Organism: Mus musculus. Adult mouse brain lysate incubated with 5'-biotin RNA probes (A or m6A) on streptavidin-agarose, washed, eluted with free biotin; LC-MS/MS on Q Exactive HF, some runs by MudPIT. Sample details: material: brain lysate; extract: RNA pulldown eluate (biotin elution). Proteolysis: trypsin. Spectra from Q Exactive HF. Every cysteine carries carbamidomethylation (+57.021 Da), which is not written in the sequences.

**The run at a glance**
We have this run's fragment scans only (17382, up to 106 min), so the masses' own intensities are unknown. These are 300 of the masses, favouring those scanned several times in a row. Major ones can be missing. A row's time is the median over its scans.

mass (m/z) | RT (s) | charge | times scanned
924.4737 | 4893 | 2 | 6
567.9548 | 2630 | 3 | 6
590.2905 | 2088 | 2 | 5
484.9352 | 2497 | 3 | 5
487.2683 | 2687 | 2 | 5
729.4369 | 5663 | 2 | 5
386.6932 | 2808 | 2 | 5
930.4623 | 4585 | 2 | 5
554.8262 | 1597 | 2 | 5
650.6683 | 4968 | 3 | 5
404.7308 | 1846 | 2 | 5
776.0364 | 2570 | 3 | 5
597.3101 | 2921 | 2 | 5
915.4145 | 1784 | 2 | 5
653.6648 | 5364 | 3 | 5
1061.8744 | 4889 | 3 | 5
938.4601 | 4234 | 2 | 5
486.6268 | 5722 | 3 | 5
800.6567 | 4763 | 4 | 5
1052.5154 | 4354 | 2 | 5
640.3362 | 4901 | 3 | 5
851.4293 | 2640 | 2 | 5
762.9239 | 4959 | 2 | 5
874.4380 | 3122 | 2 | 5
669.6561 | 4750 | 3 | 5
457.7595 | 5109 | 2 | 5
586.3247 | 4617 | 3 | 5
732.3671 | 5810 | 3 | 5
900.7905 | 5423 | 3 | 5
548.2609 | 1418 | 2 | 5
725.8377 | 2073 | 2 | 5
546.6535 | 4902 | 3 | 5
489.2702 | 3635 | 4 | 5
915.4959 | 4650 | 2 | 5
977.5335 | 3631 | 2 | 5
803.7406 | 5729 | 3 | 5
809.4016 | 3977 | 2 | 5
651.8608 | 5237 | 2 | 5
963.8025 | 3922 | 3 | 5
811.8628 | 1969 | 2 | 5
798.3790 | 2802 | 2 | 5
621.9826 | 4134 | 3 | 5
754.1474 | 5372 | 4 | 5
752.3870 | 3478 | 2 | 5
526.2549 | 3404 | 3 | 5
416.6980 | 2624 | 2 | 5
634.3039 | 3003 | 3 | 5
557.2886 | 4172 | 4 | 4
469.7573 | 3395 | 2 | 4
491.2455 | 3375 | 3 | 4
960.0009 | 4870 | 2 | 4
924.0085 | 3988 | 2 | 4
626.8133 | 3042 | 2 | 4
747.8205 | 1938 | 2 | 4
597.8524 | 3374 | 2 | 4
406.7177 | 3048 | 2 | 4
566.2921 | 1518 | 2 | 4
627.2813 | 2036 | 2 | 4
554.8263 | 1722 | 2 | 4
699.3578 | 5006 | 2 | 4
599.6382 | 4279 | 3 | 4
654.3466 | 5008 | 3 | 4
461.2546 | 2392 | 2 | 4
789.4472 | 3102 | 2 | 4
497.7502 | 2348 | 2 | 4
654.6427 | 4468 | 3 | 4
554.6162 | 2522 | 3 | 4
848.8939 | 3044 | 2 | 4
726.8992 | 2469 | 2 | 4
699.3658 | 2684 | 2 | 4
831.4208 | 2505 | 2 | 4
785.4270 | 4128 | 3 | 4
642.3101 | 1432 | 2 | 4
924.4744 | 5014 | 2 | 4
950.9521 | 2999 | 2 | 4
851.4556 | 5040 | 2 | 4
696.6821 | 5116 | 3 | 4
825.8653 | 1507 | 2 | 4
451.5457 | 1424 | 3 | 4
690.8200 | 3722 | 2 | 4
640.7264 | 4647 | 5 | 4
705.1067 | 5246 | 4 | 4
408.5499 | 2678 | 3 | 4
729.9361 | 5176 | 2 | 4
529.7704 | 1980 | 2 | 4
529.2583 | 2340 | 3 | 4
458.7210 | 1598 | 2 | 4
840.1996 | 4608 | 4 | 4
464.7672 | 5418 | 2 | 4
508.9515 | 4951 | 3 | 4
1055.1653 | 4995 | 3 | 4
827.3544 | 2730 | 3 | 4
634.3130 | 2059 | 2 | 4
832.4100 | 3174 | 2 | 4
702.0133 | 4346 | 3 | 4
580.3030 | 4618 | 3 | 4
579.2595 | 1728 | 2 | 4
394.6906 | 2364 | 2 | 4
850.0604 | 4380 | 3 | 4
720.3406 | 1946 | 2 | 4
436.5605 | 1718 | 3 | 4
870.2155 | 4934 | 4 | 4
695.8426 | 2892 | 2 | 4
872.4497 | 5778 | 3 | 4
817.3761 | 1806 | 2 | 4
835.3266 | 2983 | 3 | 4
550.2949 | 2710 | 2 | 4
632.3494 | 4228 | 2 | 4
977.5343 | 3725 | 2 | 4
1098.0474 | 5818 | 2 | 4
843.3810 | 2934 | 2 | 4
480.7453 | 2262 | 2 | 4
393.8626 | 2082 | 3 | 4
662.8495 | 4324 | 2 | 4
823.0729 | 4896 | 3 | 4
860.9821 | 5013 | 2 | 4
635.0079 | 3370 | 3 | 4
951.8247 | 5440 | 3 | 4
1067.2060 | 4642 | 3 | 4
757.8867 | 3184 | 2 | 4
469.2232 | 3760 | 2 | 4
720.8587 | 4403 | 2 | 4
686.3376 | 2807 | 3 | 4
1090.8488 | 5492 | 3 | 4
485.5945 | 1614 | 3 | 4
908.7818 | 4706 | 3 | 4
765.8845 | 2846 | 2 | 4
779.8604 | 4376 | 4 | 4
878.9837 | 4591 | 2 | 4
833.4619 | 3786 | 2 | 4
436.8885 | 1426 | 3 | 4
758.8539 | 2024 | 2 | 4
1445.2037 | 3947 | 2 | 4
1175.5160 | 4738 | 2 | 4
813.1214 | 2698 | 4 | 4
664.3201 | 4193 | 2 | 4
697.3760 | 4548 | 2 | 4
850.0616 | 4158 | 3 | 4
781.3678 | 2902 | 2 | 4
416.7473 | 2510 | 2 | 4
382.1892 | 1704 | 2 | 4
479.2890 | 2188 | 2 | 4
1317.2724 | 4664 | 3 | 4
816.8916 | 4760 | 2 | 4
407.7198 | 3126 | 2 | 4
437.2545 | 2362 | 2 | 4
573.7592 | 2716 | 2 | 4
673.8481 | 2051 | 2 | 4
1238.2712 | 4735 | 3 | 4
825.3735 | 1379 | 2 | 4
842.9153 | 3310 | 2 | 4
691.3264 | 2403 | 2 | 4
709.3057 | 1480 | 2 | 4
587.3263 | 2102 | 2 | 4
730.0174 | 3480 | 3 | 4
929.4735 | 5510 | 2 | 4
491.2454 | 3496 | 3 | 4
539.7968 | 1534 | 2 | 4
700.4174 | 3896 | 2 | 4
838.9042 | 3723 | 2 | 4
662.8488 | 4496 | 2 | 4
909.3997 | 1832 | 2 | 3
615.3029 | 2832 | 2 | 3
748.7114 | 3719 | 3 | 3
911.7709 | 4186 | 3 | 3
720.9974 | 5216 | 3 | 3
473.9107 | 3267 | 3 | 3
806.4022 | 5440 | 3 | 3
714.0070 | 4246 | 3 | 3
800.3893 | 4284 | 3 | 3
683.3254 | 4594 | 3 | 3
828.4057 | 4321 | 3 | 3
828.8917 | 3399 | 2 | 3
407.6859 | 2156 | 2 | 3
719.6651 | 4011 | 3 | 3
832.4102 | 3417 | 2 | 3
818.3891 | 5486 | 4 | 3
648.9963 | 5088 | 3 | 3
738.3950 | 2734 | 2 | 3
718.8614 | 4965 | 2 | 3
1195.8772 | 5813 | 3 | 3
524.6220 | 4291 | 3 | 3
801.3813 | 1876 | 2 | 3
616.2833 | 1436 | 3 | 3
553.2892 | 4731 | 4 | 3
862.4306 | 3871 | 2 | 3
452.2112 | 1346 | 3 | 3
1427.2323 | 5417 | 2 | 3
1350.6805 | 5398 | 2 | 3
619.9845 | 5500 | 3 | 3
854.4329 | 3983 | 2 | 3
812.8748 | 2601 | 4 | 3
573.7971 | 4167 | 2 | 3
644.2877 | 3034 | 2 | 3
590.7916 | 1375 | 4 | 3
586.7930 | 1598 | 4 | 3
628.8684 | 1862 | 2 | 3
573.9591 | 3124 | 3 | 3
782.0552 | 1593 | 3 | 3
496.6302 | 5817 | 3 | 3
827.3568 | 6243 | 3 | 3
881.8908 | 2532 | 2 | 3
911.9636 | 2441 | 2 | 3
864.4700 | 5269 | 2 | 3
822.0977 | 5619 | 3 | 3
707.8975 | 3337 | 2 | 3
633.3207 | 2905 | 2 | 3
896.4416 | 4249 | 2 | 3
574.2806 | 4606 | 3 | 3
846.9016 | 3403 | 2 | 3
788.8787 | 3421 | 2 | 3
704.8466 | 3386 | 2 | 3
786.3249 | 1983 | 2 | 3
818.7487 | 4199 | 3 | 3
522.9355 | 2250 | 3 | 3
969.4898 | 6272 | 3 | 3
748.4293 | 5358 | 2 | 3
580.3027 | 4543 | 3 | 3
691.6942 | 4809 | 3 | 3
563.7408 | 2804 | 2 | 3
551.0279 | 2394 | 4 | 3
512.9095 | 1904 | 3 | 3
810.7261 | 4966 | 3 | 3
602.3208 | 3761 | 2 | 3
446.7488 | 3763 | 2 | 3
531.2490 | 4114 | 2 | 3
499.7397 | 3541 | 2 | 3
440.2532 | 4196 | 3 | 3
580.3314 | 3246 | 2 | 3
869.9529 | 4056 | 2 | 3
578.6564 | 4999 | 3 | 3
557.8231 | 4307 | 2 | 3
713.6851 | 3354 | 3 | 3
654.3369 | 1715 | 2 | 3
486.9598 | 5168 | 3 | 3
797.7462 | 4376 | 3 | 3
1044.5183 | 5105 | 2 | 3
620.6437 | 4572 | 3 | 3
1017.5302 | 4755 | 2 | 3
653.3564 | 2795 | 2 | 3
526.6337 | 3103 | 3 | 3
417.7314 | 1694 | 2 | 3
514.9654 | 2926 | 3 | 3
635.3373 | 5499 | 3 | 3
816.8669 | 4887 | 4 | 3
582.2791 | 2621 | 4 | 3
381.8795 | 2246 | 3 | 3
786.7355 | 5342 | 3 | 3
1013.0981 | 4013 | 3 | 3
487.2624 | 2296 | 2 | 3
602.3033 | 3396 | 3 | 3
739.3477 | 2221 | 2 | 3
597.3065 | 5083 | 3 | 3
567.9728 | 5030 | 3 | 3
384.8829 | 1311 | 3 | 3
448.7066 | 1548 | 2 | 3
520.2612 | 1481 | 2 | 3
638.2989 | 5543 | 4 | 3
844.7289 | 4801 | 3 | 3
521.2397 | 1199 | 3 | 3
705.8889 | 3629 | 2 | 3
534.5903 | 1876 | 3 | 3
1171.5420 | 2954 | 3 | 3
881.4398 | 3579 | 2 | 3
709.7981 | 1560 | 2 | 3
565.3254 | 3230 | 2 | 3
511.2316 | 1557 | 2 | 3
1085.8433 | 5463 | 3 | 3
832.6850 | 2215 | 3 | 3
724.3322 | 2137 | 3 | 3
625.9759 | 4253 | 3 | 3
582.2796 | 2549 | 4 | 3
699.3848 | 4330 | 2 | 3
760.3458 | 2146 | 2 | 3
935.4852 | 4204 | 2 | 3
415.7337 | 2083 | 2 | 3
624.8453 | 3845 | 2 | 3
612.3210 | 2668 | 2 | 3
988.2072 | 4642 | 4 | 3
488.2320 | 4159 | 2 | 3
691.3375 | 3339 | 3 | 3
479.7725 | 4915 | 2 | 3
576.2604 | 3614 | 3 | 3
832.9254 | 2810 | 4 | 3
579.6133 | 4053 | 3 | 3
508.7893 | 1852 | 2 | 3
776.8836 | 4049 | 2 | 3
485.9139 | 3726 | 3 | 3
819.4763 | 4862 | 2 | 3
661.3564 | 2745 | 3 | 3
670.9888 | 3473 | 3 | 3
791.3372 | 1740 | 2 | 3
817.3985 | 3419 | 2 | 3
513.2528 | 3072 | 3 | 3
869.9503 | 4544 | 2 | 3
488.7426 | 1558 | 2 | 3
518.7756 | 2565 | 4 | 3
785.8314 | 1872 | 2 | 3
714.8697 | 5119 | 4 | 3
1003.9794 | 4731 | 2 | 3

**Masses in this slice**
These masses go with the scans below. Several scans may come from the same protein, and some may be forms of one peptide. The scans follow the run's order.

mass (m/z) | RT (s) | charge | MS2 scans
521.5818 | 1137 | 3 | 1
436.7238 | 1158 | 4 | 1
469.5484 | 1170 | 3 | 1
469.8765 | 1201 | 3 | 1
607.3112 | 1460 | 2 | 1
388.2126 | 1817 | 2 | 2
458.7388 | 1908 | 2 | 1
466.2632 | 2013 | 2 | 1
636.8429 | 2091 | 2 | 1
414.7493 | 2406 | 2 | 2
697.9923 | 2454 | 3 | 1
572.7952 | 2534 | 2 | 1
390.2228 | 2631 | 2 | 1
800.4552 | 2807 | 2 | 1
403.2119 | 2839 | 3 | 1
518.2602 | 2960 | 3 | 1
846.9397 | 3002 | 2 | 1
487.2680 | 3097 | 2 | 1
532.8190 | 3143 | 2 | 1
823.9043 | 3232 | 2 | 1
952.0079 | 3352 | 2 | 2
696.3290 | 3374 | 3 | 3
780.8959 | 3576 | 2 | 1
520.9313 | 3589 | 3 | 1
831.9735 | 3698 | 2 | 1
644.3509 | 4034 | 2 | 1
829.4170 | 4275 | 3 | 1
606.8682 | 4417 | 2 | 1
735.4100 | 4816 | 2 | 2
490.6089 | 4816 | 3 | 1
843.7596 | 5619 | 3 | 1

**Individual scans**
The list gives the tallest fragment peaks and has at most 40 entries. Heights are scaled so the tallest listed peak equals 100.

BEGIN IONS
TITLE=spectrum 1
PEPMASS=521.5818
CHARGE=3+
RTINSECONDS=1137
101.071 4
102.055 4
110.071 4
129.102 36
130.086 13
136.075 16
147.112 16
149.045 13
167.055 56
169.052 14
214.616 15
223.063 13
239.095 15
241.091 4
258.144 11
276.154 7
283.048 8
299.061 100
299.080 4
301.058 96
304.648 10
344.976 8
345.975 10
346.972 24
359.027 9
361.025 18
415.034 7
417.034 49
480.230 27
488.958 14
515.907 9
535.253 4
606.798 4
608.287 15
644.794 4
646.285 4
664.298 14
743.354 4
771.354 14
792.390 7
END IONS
Best candidate: RHADQYKEQMEK - 0.99
Marked peaks:
y1-H2O: 129.102
b4: 480.230
Imm-Y: 136.075
y1: 147.112
b5: 608.287
b6: 771.354
y5: 664.298
y1-NH3: 130.086
y2-H2O: 258.144
b5++: 304.648
p-NH3+++: 515.907
y2: 276.154
y6: 792.390
Imm-Q: 101.071
y5-H2O: 646.285
a6: 743.354
Imm-H: 110.071
y4: 535.253
Imm-E: 102.055

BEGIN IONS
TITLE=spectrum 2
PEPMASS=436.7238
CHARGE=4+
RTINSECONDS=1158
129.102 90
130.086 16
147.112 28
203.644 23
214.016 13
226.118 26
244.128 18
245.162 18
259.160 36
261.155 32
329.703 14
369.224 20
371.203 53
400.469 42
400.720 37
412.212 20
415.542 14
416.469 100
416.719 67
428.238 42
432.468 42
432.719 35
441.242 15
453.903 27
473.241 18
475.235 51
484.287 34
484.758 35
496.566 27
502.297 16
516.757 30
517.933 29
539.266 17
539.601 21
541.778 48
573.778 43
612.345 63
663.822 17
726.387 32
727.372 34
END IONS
Best candidate: unknown

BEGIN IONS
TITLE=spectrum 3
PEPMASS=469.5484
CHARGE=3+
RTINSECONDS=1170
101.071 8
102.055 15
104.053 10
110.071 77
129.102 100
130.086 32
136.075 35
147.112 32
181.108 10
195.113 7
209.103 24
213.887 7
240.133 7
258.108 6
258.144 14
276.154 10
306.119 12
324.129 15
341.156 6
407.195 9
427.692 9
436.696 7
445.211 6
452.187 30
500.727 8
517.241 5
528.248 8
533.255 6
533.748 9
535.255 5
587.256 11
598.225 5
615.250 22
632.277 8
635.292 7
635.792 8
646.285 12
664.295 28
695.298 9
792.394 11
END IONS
Relative to scan 1, this peptide measures about 156.10 Da lighter. The peaks in common include that scan's y1, y2, y4, y5 and y6. Shifted by that mass: scan 1's b4 to 324.129 (b3 here), b5 to 452.187 (b4 here), b6 to 615.250 (b5 here).
Best candidate: HADQYKEQMEK - 0.99
Marked peaks:
y1-H2O: 129.102
Imm-H: 110.071
Imm-Y: 136.075
y1-NH3: 130.086
y1: 147.112
b4: 452.187
y5: 664.295
b2: 209.103
b5: 615.250
b3: 324.129
Imm-E: 102.055
y2-H2O: 258.144
y5-H2O: 646.285
b3-H2O: 306.119
y6: 792.394
a5: 587.256
a2: 181.108
y2: 276.154
Imm-M: 104.053
b7-H2O++: 427.692
y8-NH3++: 533.748
y3: 407.195
b8++: 500.727
Imm-Q: 101.071
y10++ isotope: 635.792
b7++: 436.696
y10++: 635.292
y8-H2O++: 533.255
int EQ: 258.108
b5-NH3: 598.225
y4: 535.255
y4-H2O: 517.241

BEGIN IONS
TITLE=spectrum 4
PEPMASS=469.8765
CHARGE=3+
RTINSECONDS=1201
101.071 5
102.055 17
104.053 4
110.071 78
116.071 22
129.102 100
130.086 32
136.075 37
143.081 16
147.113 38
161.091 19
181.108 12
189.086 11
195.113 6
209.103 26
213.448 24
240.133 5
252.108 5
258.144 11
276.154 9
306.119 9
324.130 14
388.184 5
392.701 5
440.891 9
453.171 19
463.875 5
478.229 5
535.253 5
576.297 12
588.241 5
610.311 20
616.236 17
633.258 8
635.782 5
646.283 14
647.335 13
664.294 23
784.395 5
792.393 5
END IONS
Against scan 3, this peptide measures about 0.98 Da heavier. Recurring here: that scan's b2, b3, y1, y2, y4, y5 and y6. Shifted by that mass, divided by the ion's charge: scan 3's b4 to 453.171, b5 to 616.236, y10++ to 635.782.
Best candidate: HADQ[+0.9840]YKEQMEK - 0.99
Marked peaks:
y1-H2O: 129.102
Imm-H: 110.071
y1: 147.113
Imm-Y: 136.075
y1-NH3: 130.086
b2: 209.103
y5: 664.294
b4: 453.171
Imm-E: 102.055
b5: 616.236
b3: 324.130
y5-H2O: 646.283
a2: 181.108
y2-H2O: 258.144
b3-H2O: 306.119
y2: 276.154
y10++: 635.782
y7++: 478.229
p-H2O+++: 463.875
y6-NH3++: 388.184
y4: 535.253
Imm-Q: 101.071
y6: 792.393
a5: 588.241
Imm-M: 104.053

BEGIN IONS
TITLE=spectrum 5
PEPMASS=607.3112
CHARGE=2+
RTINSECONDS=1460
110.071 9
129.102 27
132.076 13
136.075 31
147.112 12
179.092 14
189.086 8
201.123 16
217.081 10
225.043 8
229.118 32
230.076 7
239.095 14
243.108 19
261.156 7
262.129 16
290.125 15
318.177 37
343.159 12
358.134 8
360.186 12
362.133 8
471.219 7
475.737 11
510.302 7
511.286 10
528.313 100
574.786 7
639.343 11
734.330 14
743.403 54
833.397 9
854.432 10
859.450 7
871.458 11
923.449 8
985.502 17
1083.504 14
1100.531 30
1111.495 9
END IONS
Best candidate: IDNQSQPLGNK - 0.99
Marked peaks:
y5: 528.313
y7: 743.403
y3: 318.177
b2: 229.118
y10: 1100.531
y1-H2O: 129.102
int NQ: 243.108
y9: 985.502
a2: 201.123
y10-NH3: 1083.504
b3: 343.159
y1: 147.112
y8: 871.458
y6-NH3: 639.343
y5-NH3: 511.286
y8-NH3: 854.432
int DNQ: 358.134
int DN: 230.076
y2: 261.156
b4: 471.219

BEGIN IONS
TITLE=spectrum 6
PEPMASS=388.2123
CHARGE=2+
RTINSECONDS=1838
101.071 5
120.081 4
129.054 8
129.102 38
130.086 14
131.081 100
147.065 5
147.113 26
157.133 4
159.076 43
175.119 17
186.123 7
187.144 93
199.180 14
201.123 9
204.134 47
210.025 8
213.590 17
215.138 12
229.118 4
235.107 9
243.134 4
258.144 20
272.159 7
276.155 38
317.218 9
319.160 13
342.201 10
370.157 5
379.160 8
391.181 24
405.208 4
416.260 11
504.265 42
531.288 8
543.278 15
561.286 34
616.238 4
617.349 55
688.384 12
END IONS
Best candidate: SALLDEK - 0.99
Marked peaks:
a2: 131.081
y5: 617.349
b2: 159.076
y4: 504.265
y1-H2O: 129.102
y2: 276.155
y1: 147.113
y3: 391.181
y2-H2O: 258.144
y1-NH3: 130.086
y6: 688.384
int LLD: 342.201
int LD-CO: 201.123
b3: 272.159
int LD: 229.118

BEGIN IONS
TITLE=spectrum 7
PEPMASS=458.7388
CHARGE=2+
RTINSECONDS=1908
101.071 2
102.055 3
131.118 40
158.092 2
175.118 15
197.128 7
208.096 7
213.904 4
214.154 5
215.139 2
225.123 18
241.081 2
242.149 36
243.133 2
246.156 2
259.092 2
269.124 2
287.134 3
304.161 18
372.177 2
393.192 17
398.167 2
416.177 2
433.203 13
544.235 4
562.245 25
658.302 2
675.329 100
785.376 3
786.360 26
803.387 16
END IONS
Best candidate: LQLEEER - 0.99
Marked peaks:
y5: 675.329
b2: 242.149
y6-NH3: 786.360
y4: 562.245
b2-NH3: 225.123
y2: 304.161
y6-H2O++: 393.192
y6: 803.387
y1: 175.118
y3: 433.203
a2: 214.154
y4-H2O: 544.235
y6-H2O: 785.376
y2-NH3: 287.134
Imm-E: 102.055
int EE: 259.092
y1-NH3: 158.092
int LE: 243.133
Imm-Q: 101.071
y5-NH3: 658.302
int LEE: 372.177
int EE-H2O: 241.081
y3-NH3: 416.177
int LE-CO: 215.139

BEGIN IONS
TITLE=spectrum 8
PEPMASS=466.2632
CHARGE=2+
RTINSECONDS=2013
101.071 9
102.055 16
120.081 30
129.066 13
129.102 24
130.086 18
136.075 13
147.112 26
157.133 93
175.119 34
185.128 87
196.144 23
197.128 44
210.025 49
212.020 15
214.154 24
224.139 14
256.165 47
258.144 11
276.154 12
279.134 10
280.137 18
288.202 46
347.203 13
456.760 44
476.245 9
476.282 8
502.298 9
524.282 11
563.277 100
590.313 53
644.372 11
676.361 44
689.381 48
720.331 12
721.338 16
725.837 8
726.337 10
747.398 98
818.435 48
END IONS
Best candidate: LAAISEATR - 0.99
Marked peaks:
y5: 563.277
y7: 747.398
a2: 157.133
b2: 185.128
y8: 818.435
b3: 256.165
y6: 676.361
y1: 175.119
Imm-E: 102.055
y3: 347.203
y4: 476.245

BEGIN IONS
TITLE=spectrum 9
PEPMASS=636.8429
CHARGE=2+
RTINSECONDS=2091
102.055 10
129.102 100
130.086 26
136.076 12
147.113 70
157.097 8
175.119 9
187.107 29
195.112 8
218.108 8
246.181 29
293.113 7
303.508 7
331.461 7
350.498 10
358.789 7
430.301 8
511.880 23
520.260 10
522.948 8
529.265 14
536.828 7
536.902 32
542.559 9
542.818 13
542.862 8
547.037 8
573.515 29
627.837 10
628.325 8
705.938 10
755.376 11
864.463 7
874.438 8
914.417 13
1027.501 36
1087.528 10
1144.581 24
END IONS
Best candidate: KDQDLNEALVK - 0.99
Marked peaks:
y1-H2O: 129.102
y1: 147.113
b9: 1027.501
y2: 246.181
y1-NH3: 130.086
y10: 1144.581
b8: 914.417
Imm-E: 102.055
p-H2O++: 627.837
y4: 430.301
p-NH3++: 628.325

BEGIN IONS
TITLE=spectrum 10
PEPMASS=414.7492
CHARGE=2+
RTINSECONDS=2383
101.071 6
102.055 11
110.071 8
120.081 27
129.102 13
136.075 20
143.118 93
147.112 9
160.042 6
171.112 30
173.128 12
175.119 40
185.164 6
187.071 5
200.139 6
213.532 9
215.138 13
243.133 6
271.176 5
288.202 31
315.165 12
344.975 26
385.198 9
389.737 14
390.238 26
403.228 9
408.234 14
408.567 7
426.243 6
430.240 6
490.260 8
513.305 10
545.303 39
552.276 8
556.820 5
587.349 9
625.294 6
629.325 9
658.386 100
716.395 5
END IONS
Best candidate: AVLEQLR - 0.90
Marked peaks:
y5: 658.386
a2: 143.118
y1: 175.119
y4: 545.303
y2: 288.202
b2: 171.112
int LE-CO: 215.138
Imm-E: 102.055
int LE: 243.133
Imm-Q: 101.071
y2-NH3: 271.176

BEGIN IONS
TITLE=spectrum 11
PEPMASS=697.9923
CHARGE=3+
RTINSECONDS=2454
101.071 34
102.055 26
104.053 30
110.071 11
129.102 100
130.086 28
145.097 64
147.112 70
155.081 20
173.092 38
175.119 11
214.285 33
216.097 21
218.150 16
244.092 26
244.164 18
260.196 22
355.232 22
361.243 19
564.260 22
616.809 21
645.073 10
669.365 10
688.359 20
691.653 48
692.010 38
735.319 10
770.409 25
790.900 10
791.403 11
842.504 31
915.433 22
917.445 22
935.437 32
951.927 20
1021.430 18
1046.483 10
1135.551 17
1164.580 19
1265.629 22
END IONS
Best candidate: TAQDKIEEMEM[+15.9949]TNSHLAK - 0.90
Marked peaks:
y1-H2O: 129.102
y1: 147.112
a2: 145.097
b2: 173.092
Imm-Q: 101.071
Imm-M: 104.053
y1-NH3: 130.086
Imm-E: 102.055
y7: 770.409
y8: 917.445
b8: 915.433
y16-NH3++: 951.927
b2-H2O: 155.081
y2: 218.150
Imm-H: 110.071
y6: 669.365
b9: 1046.483

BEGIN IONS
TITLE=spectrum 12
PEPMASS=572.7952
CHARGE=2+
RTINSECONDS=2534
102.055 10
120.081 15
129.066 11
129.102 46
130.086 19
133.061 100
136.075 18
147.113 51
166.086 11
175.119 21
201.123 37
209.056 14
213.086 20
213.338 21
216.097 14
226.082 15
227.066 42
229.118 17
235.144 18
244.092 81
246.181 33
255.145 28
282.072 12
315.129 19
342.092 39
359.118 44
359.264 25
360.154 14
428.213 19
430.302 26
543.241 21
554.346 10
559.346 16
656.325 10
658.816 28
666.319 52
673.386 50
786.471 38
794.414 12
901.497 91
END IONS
Relative to scan 9, the neutral mass is about 128.10 Da lighter. Recurring here: scan 9's y1, y2 and y4.
Best candidate: DQDLNEALVK - 0.99
Marked peaks:
y8: 901.497
b2: 244.092
y1: 147.113
y6: 673.386
y1-H2O: 129.102
b3: 359.118
b2-NH3: 227.066
b3-NH3: 342.092
y7: 786.471
int DL-CO: 201.123
y2: 246.181
y4: 430.302
y3: 359.264
y1-NH3: 130.086
int NEA: 315.129
int LNEA: 428.213
int DL: 229.118
y5: 559.346
b2-H2O: 226.082
a2: 216.097
Imm-E: 102.055

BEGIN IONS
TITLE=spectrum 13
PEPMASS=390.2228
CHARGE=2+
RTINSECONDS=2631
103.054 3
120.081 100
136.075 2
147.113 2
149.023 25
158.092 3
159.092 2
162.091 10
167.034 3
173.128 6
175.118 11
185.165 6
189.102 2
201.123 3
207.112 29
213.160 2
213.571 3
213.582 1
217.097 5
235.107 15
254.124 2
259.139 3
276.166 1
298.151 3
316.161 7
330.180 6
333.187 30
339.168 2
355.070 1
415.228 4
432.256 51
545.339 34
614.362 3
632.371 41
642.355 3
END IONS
Best candidate: FSIVGTR - 0.99
Marked peaks:
Imm-F: 120.081
y4: 432.256
y6: 632.371
y5: 545.339
y3: 333.187
a2: 207.112
b2: 235.107
y1: 175.118
y3-NH3: 316.161
b3-H2O: 330.180
int IV-CO: 185.165
int SI-CO: 173.128
b2-H2O: 217.097
y4-NH3: 415.228
y6-H2O: 614.362
int SI: 201.123
y1-NH3: 158.092
y2-NH3: 259.139
int IV: 213.160
y2: 276.166

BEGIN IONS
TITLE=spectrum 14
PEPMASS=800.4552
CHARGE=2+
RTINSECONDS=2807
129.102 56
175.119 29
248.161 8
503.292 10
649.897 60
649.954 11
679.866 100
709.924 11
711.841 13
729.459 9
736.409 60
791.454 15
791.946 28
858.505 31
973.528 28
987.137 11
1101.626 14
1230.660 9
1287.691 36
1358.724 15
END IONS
Best candidate: KLAGEKDELLSQIR - 0.99
Marked peaks:
y12++: 679.866
y13++: 736.409
y11: 1287.691
y7: 858.505
y1: 175.119
p-NH3++: 791.946
y8: 973.528
y12: 1358.724
p-H2O++: 791.454
y9: 1101.626
y4: 503.292
y6: 729.459
y10: 1230.660

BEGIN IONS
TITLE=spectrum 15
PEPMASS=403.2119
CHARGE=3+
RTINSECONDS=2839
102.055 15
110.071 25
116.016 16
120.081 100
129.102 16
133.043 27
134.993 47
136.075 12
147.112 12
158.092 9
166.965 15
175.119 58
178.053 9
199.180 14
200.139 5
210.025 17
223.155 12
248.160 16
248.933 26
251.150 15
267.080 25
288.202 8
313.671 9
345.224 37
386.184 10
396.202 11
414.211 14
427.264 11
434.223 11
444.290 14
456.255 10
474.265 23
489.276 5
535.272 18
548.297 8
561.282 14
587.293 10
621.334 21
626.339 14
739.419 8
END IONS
Best candidate: KGQLCFEGLR - 0.99
Marked peaks:
Imm-F: 120.081
y1: 175.119
y3: 345.224
Imm-C(cam): 133.043
y4: 474.265
y5: 621.334
Imm-E: 102.055
b4: 427.264
y4-H2O: 456.255
b5: 587.293
y1-NH3: 158.092
y2: 288.202

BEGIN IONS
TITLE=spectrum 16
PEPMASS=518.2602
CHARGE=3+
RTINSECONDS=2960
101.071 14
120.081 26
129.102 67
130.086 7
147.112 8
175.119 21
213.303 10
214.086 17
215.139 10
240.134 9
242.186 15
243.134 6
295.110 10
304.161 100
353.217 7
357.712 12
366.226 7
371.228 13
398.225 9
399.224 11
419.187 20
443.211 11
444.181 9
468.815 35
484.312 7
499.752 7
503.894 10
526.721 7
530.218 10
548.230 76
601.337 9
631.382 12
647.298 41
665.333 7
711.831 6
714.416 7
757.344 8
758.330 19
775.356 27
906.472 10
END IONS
Best candidate: LKEIFM[+15.9949]QVEDER - 0.99
Marked peaks:
y2: 304.161
y4: 548.230
y5: 647.298
y6: 775.356
Imm-F: 120.081
y1: 175.119
y3: 419.187
y6-NH3: 758.330
b2: 242.186
Imm-Q: 101.071
b3: 371.228
b5: 631.382
int EI-CO: 215.139
y4-H2O: 530.218
int FM[+15.9949]: 295.110
b7: 906.472
y6-H2O: 757.344
b3-H2O: 353.217
b6-CH4SO: 714.416
b4: 484.312
y8-NH3++: 526.721
int EI: 243.134
y11-NH3++: 711.831

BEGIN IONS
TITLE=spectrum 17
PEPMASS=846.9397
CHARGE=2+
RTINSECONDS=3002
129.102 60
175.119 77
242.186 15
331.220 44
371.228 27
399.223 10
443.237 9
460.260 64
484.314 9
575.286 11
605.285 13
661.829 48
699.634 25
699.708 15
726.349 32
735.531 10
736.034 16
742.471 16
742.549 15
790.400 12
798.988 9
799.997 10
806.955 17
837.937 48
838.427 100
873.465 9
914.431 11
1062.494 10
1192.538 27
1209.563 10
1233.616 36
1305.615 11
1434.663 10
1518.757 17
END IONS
Against scan 16, the neutral mass is about 140.11 Da heavier. Shared peaks include that scan's b2, b3, b4 and y1.
Best candidate: LKEIFMQVEDERR - 0.99
Marked peaks:
p-NH3++: 838.427
y1: 175.119
y3: 460.260
p-H2O++: 837.937
y10++: 661.829
y2: 331.220
b10: 1233.616
y11++: 726.349
y9-NH3: 1192.538
b3: 371.228
b12: 1518.757
b2: 242.186
y9++: 605.285
y12++: 790.400
y10-NH3: 1305.615
y7-NH3: 914.431
y4: 575.286
y11-NH3: 1434.663
y9: 1209.563
y8: 1062.494
b4: 484.314
y3-NH3: 443.237

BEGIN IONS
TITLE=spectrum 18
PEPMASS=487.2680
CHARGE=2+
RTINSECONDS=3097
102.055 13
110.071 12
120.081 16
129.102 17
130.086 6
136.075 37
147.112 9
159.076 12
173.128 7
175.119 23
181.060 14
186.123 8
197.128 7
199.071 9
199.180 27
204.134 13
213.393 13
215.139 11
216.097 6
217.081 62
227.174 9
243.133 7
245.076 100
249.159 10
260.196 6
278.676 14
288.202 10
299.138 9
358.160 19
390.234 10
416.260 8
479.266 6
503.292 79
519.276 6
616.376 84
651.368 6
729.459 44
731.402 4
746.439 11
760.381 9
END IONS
Relative to scan 14, the neutral mass is about 626.37 Da lighter. The peaks in common include that scan's y1, y4 and y6.
Best candidate: DELLSQIR - 0.99
Marked peaks:
b2: 245.076
y5: 616.376
y4: 503.292
a2: 217.081
y6: 729.459
int LL-CO: 199.180
y1: 175.119
b3: 358.160
Imm-E: 102.055
int EL-CO: 215.139
y2: 288.202
int LL: 227.174
y3: 416.260
int EL: 243.133
int SQ: 216.097

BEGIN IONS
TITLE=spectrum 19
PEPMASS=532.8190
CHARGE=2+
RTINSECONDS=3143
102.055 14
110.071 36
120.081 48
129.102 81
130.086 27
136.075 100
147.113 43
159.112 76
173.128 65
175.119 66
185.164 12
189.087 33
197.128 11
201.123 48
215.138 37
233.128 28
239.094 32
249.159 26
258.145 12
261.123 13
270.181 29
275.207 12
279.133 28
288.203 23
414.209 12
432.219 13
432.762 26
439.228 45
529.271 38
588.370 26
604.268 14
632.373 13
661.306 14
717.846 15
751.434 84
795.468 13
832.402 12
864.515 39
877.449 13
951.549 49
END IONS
Best candidate: LSIYEALKK - 0.99
Marked peaks:
Imm-Y: 136.075
y6: 751.434
y1-H2O: 129.102
a2: 173.128
y8: 951.549
b2: 201.123
y1: 147.113
y7: 864.515
y1-NH3: 130.086
y5: 588.370
y7++: 432.762
Imm-E: 102.055
y2: 275.207

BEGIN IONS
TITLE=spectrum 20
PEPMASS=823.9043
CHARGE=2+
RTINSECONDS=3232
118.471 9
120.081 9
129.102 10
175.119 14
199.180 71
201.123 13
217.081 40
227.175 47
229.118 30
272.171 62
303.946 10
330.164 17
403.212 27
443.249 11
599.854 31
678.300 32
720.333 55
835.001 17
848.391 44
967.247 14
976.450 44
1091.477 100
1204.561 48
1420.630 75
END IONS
Best candidate: LLSELDQQSTEMPR - 0.99
Marked peaks:
y9: 1091.477
y12: 1420.630
a2: 199.180
y2: 272.171
y6: 720.333
y10: 1204.561
b2: 227.175
y7: 848.391
y8: 976.450
int SE: 217.081
int LD: 229.118
y3: 403.212
int LSE: 330.164
y1: 175.119
int LS: 201.123
b4: 443.249

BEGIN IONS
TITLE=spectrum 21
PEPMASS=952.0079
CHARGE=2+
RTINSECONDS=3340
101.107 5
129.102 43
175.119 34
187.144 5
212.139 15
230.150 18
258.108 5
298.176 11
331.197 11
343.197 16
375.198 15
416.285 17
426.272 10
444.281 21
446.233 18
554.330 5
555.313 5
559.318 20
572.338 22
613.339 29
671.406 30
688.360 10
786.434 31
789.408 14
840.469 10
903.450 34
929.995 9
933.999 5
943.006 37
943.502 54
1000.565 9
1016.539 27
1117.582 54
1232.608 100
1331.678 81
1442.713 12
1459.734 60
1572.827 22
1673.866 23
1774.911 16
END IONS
Best candidate: KTTLQVDTLNTELAAER - 0.99
Marked peaks:
y11: 1232.608
y12: 1331.678
y13: 1459.734
p-NH3++: 943.502
y10: 1117.582
p-H2O++: 943.006
y8: 903.450
y1: 175.119
b7: 786.434
b6: 671.406
y9: 1016.539
y15: 1673.866
b5: 572.338
y14: 1572.827
b4: 444.281
y5: 559.318
y4: 446.233
b2: 230.150
a4: 416.285
y16: 1774.911
int TLQ: 343.197
y3: 375.198
b2-H2O: 212.139
y7: 789.408
y13-NH3: 1442.713
b3: 331.197
y6: 688.360
b4-H2O: 426.272
b9: 1000.565
b5-H2O: 554.330
a1: 101.107
b5-NH3: 555.313

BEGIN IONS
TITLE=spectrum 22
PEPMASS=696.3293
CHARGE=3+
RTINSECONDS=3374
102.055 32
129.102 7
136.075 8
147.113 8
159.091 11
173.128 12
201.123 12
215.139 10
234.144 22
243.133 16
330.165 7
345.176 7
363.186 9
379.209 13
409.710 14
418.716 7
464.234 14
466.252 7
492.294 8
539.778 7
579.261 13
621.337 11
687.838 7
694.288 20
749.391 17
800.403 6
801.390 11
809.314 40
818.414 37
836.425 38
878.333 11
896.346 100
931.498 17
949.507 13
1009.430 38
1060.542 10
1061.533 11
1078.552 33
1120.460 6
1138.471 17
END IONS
Best candidate: QLHIEGASLELSDDDTESK - 0.99
Marked peaks:
y8: 896.346
y7: 809.314
b8: 836.425
y9: 1009.430
b8-H2O: 818.414
b10: 1078.552
Imm-E: 102.055
y2: 234.144
y6: 694.288
b7: 749.391
b9-H2O: 931.498
y10: 1138.471
int IE: 243.133
y4: 464.234
b8-H2O++: 409.710
y5: 579.261
b9: 949.507
b3: 379.209
int SL-CO: 173.128
int SL: 201.123
y8-H2O: 878.333
b10-NH3: 1061.533
b5: 621.337
int IE-CO: 215.139
b10-H2O: 1060.542
y3: 363.186
b4: 492.294
y1: 147.113
y1-H2O: 129.102
b8++: 418.716
y3-H2O: 345.176
int SLE: 330.165
b10++: 539.778
b9-H2O++: 466.252
y10-H2O: 1120.460

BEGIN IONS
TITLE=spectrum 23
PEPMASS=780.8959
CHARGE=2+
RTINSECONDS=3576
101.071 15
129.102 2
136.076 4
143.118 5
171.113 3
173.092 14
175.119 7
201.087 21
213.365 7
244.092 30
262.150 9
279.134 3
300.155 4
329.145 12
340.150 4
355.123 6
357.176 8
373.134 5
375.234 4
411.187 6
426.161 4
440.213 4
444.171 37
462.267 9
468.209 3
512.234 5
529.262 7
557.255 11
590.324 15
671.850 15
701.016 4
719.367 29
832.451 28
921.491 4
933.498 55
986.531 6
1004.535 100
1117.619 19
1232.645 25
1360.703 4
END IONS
Best candidate: AEQDIATLEQSISR - 0.99
Marked peaks:
y9: 1004.535
y8: 933.498
b4: 444.171
int QD: 244.092
y6: 719.367
y7: 832.451
y11: 1232.645
b2: 201.087
y10: 1117.619
Imm-Q: 101.071
y12-H2O++: 671.850
y5: 590.324
a2: 173.092
b3: 329.145
b5: 557.255
y2: 262.150
y4: 462.267
int QDI: 357.176
a5: 529.262
y1: 175.119
int EQD-H2O: 355.123
y9-H2O: 986.531
int EQD: 373.134
y12: 1360.703
int DIA: 300.155
b4-H2O: 426.161
y3: 375.234

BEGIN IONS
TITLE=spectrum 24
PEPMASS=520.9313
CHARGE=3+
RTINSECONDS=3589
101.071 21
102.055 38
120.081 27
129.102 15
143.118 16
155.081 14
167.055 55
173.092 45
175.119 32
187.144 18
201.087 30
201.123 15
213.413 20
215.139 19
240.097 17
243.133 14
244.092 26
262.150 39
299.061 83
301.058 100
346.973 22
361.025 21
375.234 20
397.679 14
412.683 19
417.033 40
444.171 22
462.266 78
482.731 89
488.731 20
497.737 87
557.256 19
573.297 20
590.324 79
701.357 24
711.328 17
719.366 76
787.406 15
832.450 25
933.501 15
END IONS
Same neutral mass as scan 23, in a different charge state and at about the same time. Shared peaks include scan 23's y1, y2, y3, y4, y5, y6, y7 and y8.
Best candidate: AEQDIATLEQSISR - 0.99
Marked peaks:
y5: 590.324
y4: 462.266
y6: 719.366
a2: 173.092
y2: 262.150
Imm-E: 102.055
y1: 175.119
b2: 201.087
y7: 832.450
y6-H2O: 701.357
b4: 444.171
Imm-Q: 101.071
y3: 375.234
y5-NH3: 573.297
b5: 557.256
b7-H2O: 711.328
y8: 933.501

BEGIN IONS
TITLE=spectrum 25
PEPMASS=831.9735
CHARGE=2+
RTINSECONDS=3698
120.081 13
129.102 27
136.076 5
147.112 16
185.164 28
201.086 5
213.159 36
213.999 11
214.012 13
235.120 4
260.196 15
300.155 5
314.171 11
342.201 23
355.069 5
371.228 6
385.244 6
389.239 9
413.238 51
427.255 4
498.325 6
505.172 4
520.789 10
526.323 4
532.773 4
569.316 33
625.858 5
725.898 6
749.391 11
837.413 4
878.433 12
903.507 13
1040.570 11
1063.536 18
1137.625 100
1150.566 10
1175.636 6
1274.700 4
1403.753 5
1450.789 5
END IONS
Best candidate: LVEALPHNTSLVELK - 0.99
Marked peaks:
y10: 1137.625
b4: 413.238
b2: 213.159
y10++: 569.316
a2: 185.164
y1-H2O: 129.102
b3: 342.201
y1: 147.112
y2: 260.196
y8: 903.507
int EAL: 314.171
y9: 1040.570
y9++: 520.789
y3: 389.239
a5: 498.325
y13++: 725.898
b11: 1175.636
a4: 385.244
y3-H2O: 371.228
y11++: 625.858
int EA: 201.086
int VEA: 300.155
b13: 1403.753
y13: 1450.789
int PH: 235.120
b12: 1274.700
b5: 526.323

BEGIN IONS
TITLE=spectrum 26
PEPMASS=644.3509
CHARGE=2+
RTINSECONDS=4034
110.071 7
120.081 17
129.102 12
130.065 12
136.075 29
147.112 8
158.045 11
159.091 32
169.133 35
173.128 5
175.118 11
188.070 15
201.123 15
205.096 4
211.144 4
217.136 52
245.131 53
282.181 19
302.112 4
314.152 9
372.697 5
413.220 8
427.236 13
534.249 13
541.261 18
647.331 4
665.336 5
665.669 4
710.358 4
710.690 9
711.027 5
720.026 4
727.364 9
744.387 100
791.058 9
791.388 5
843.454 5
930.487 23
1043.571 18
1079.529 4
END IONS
Best candidate: LMLSVPLTNDGK - 0.99
Marked peaks:
y7: 744.387
b2: 245.131
a2: 217.136
y9: 930.487
y10: 1043.571
int PLTND: 541.261
int LS: 201.123
b4-H2O: 427.236
y5: 534.249
y1-H2O: 129.102
y7-NH3: 727.364
y1: 147.112
int LS-CO: 173.128
y7++: 372.697
y8: 843.454
y6: 647.331
int PL: 211.144

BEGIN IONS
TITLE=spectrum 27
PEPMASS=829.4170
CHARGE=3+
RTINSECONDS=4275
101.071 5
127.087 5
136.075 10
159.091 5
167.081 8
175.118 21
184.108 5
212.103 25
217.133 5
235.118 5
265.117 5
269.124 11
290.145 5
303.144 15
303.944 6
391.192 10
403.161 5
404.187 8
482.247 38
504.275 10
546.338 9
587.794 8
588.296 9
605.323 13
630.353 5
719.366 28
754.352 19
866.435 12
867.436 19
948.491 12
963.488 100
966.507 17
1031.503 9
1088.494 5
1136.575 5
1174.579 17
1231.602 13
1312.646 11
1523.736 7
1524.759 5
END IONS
Best candidate: EYQPHVIVSTTGPNPFNTLTDR - 0.99
Marked peaks:
y8: 963.488
y8++: 482.247
y6: 719.366
int PN: 212.103
y1: 175.118
b7: 867.436
b6: 754.352
y10: 1174.579
b8: 966.507
y11: 1231.602
y5: 605.323
y7: 866.435
b8-H2O: 948.491
b12: 1312.646
int GPN: 269.124
Imm-Y: 136.075
y3: 391.192
y4: 504.275
y5-NH3: 588.296
int PHVIV: 546.338
y10++: 587.794
b14: 1523.736
a2: 265.117
Imm-Q: 101.071
b3-H2O: 403.161
y2: 290.145
int PH: 235.118
b10-H2O: 1136.575
int PN-CO: 184.108

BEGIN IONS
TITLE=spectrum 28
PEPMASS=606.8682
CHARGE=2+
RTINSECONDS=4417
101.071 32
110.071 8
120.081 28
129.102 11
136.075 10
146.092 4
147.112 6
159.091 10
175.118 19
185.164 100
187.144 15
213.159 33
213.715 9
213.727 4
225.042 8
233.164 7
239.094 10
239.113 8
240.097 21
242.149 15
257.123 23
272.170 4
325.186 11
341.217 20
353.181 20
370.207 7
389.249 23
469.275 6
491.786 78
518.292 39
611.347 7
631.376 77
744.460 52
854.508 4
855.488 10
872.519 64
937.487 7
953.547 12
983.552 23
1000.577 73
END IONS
Best candidate: VIQQILETLR - 0.99
Marked peaks:
a2: 185.164
y8-H2O++: 491.786
y5: 631.376
y8: 1000.577
y7: 872.519
y6: 744.460
y4: 518.292
b2: 213.159
Imm-Q: 101.071
y3: 389.249
int QQ: 257.123
y8-NH3: 983.552
b3: 341.217
y1: 175.118
int IQ: 242.149
y7-NH3: 855.488
int IQQ: 370.207
b4: 469.275
y7-H2O: 854.508

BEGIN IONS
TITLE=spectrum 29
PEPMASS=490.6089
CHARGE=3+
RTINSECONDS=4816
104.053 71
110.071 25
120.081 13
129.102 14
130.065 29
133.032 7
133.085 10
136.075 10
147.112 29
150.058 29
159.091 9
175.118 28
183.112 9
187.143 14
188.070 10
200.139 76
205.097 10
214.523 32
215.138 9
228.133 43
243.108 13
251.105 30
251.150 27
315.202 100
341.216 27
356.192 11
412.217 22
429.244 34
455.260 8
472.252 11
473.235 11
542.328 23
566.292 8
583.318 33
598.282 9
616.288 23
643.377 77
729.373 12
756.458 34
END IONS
Best candidate: NLINQMLTINPAK - 0.99
Marked peaks:
y3: 315.202
y6: 643.377
a2: 200.139
Imm-M: 104.053
b2: 228.133
y7: 756.458
y4: 429.244
b5: 583.318
y1: 147.112
b3: 341.216
y5: 542.328
y4-NH3: 412.217
y1-H2O: 129.102
int LT-CO: 187.143
int NQ: 243.108
int INQ: 356.192
int LT: 215.138
b4: 455.260
b5-NH3: 566.292

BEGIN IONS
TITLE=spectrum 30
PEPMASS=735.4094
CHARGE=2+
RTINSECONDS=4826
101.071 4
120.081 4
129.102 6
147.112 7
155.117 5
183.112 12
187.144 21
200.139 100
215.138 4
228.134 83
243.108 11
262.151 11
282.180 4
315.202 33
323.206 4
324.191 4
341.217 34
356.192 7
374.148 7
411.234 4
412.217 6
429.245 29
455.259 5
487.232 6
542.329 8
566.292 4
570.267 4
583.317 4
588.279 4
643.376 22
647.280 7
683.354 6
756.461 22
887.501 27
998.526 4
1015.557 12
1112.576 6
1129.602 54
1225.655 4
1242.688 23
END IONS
The same neutral mass as scan 29, at another charge and at about the same time. Recurring here: that scan's b4, b5, y1, y3, y4, y5, y6 and y7.
Best candidate: NLINQMLTINPAK - 0.99
Marked peaks:
a2: 200.139
b2: 228.134
y10: 1129.602
b3: 341.217
y3: 315.202
y4: 429.245
y8: 887.501
y11: 1242.688
y7: 756.461
y6: 643.376
int LT-CO: 187.144
y9: 1015.557
int NQ: 243.108
y5: 542.329
int INQ: 356.192
y1: 147.112
int NQM: 374.148
y4-NH3: 412.217
int INQM: 487.232
y1-H2O: 129.102
y10-NH3: 1112.576
b4: 455.259
b3-NH3: 324.191
y9-NH3: 998.526
int LT: 215.138
y11-NH3: 1225.655
b5-NH3: 566.292
Imm-Q: 101.071
b5: 583.317
y4-H2O: 411.234
b3-H2O: 323.206

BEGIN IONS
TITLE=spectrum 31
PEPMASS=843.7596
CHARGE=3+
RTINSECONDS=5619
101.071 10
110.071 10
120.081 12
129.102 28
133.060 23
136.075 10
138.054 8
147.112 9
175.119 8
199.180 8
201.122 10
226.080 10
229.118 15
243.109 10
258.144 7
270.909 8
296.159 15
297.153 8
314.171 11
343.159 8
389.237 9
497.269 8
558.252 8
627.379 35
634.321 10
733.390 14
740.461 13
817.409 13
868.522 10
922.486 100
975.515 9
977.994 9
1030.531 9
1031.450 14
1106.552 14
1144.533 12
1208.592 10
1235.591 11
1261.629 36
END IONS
Relative to scan 5, the neutral mass is about 1315.65 Da heavier. The peaks in common include that scan's b2, b3 and y1.
Best candidate: IDNQSQPLGNKVEMEIVNMLEK - 0.99
Marked peaks:
y16++: 922.486
y1-H2O: 129.102
b2: 229.118
y9: 1106.552
y6: 733.390
y14++: 817.409
y10: 1235.591
y5: 634.321
a2: 201.122
y21++: 1208.592
Imm-Q: 101.071
int NQ: 243.109
y3: 389.237
y17-NH3++: 977.994
y8: 975.515
y1: 147.112
b5: 558.252
b3: 343.159
y2-H2O: 258.144

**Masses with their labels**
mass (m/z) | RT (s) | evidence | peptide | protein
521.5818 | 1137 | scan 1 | RHADQYKEQMEK | Myh10
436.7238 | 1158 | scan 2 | unassigned | -
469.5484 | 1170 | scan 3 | HADQYKEQMEK | Myh10
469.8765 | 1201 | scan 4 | HADQ[+0.9840]YKEQMEK | Myh10
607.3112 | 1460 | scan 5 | IDNQSQPLGNK | Tmod1
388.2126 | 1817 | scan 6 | SALLDEK | Myh10
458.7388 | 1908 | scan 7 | LQLEEER | Lrrfip2 (or a close relative)
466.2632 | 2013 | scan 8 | LAAISEATR | Plec
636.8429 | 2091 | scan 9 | KDQDLNEALVK | Mprip
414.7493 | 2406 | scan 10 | AVLEQLR | Stau1
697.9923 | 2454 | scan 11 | TAQDKIEEMEM[+15.9949]TNSHLAK | Lrrfip2
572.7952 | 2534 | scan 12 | DQDLNEALVK | Mprip
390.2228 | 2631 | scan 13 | FSIVGTR | Tmod1
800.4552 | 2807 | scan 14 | KLAGEKDELLSQIR | Lrrfip2
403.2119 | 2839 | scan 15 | KGQLCFEGLR | Plec
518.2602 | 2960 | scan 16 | LKEIFM[+15.9949]QVEDER | Myh10
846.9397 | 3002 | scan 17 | LKEIFMQVEDERR | Myh10
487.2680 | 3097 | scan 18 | DELLSQIR | Lrrfip2
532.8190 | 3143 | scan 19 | LSIYEALKK | Plec
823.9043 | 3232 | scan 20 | LLSELDQQSTEMPR | Stau1
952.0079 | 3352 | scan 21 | KTTLQVDTLNTELAAER | Myh10
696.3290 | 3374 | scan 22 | QLHIEGASLELSDDDTESK | Myh10
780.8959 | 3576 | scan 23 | AEQDIATLEQSISR | Lrrfip2
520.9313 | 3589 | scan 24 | AEQDIATLEQSISR | Lrrfip2
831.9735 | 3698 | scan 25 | LVEALPHNTSLVELK | Tmod1
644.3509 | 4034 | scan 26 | LMLSVPLTNDGK | Appl2
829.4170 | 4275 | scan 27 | EYQPHVIVSTTGPNPFNTLTDR | Add1
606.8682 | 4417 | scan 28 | VIQQILETLR | Mprip
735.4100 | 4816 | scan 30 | NLINQMLTINPAK | Camk2b (or a close relative)
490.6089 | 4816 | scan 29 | NLINQMLTINPAK | Camk2b (or a close relative)
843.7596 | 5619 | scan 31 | IDNQSQPLGNKVEMEIVNMLEK | Tmod1

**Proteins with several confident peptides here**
- Scans 1, 3, 4, 6, 16, 17, 21 and 22: 7 peptides of Myosin-10 (Myh10, Q61879). These scans cover residues 1725-1731, 1761-1777, 1851-1874 and 1945-1963 of its 1976 residues.
- Scans 5, 13, 25 and 31: 4 peptides of Tropomodulin-1 (Tmod1, P49813). These scans cover residues 229-235 and 272-308 of its 359 residues.
- Scans 7, 11, 14, 18, 23 and 24: 5 peptides of Leucine-rich repeat flightless-interacting protein 2 (Lrrfip2, Q91WK0). These scans cover residues 266-279, 283-289, 334-347 and 382-399 of its 415 residues. 1 of the peptides could also come from a close relative.
- Scans 8, 15 and 19: 3 peptides of Plectin (Plec, Q9QXS1). These scans cover residues 1984-1992, 3113-3122 and 3182-3190 of its 4691 residues.
- Scans 9, 12 and 28: 3 peptides of Myosin phosphatase Rho-interacting protein (Mprip, Q5SWZ5). These scans cover residues 1029-1039 and 1565-1574 of its 2269 residues.
- Scans 10 and 20: 2 peptides of Double-stranded RNA-binding protein Staufen homolog 1 (Stau1, Q9Z108). These scans cover residues 156-162 and 462-475 of its 487 residues.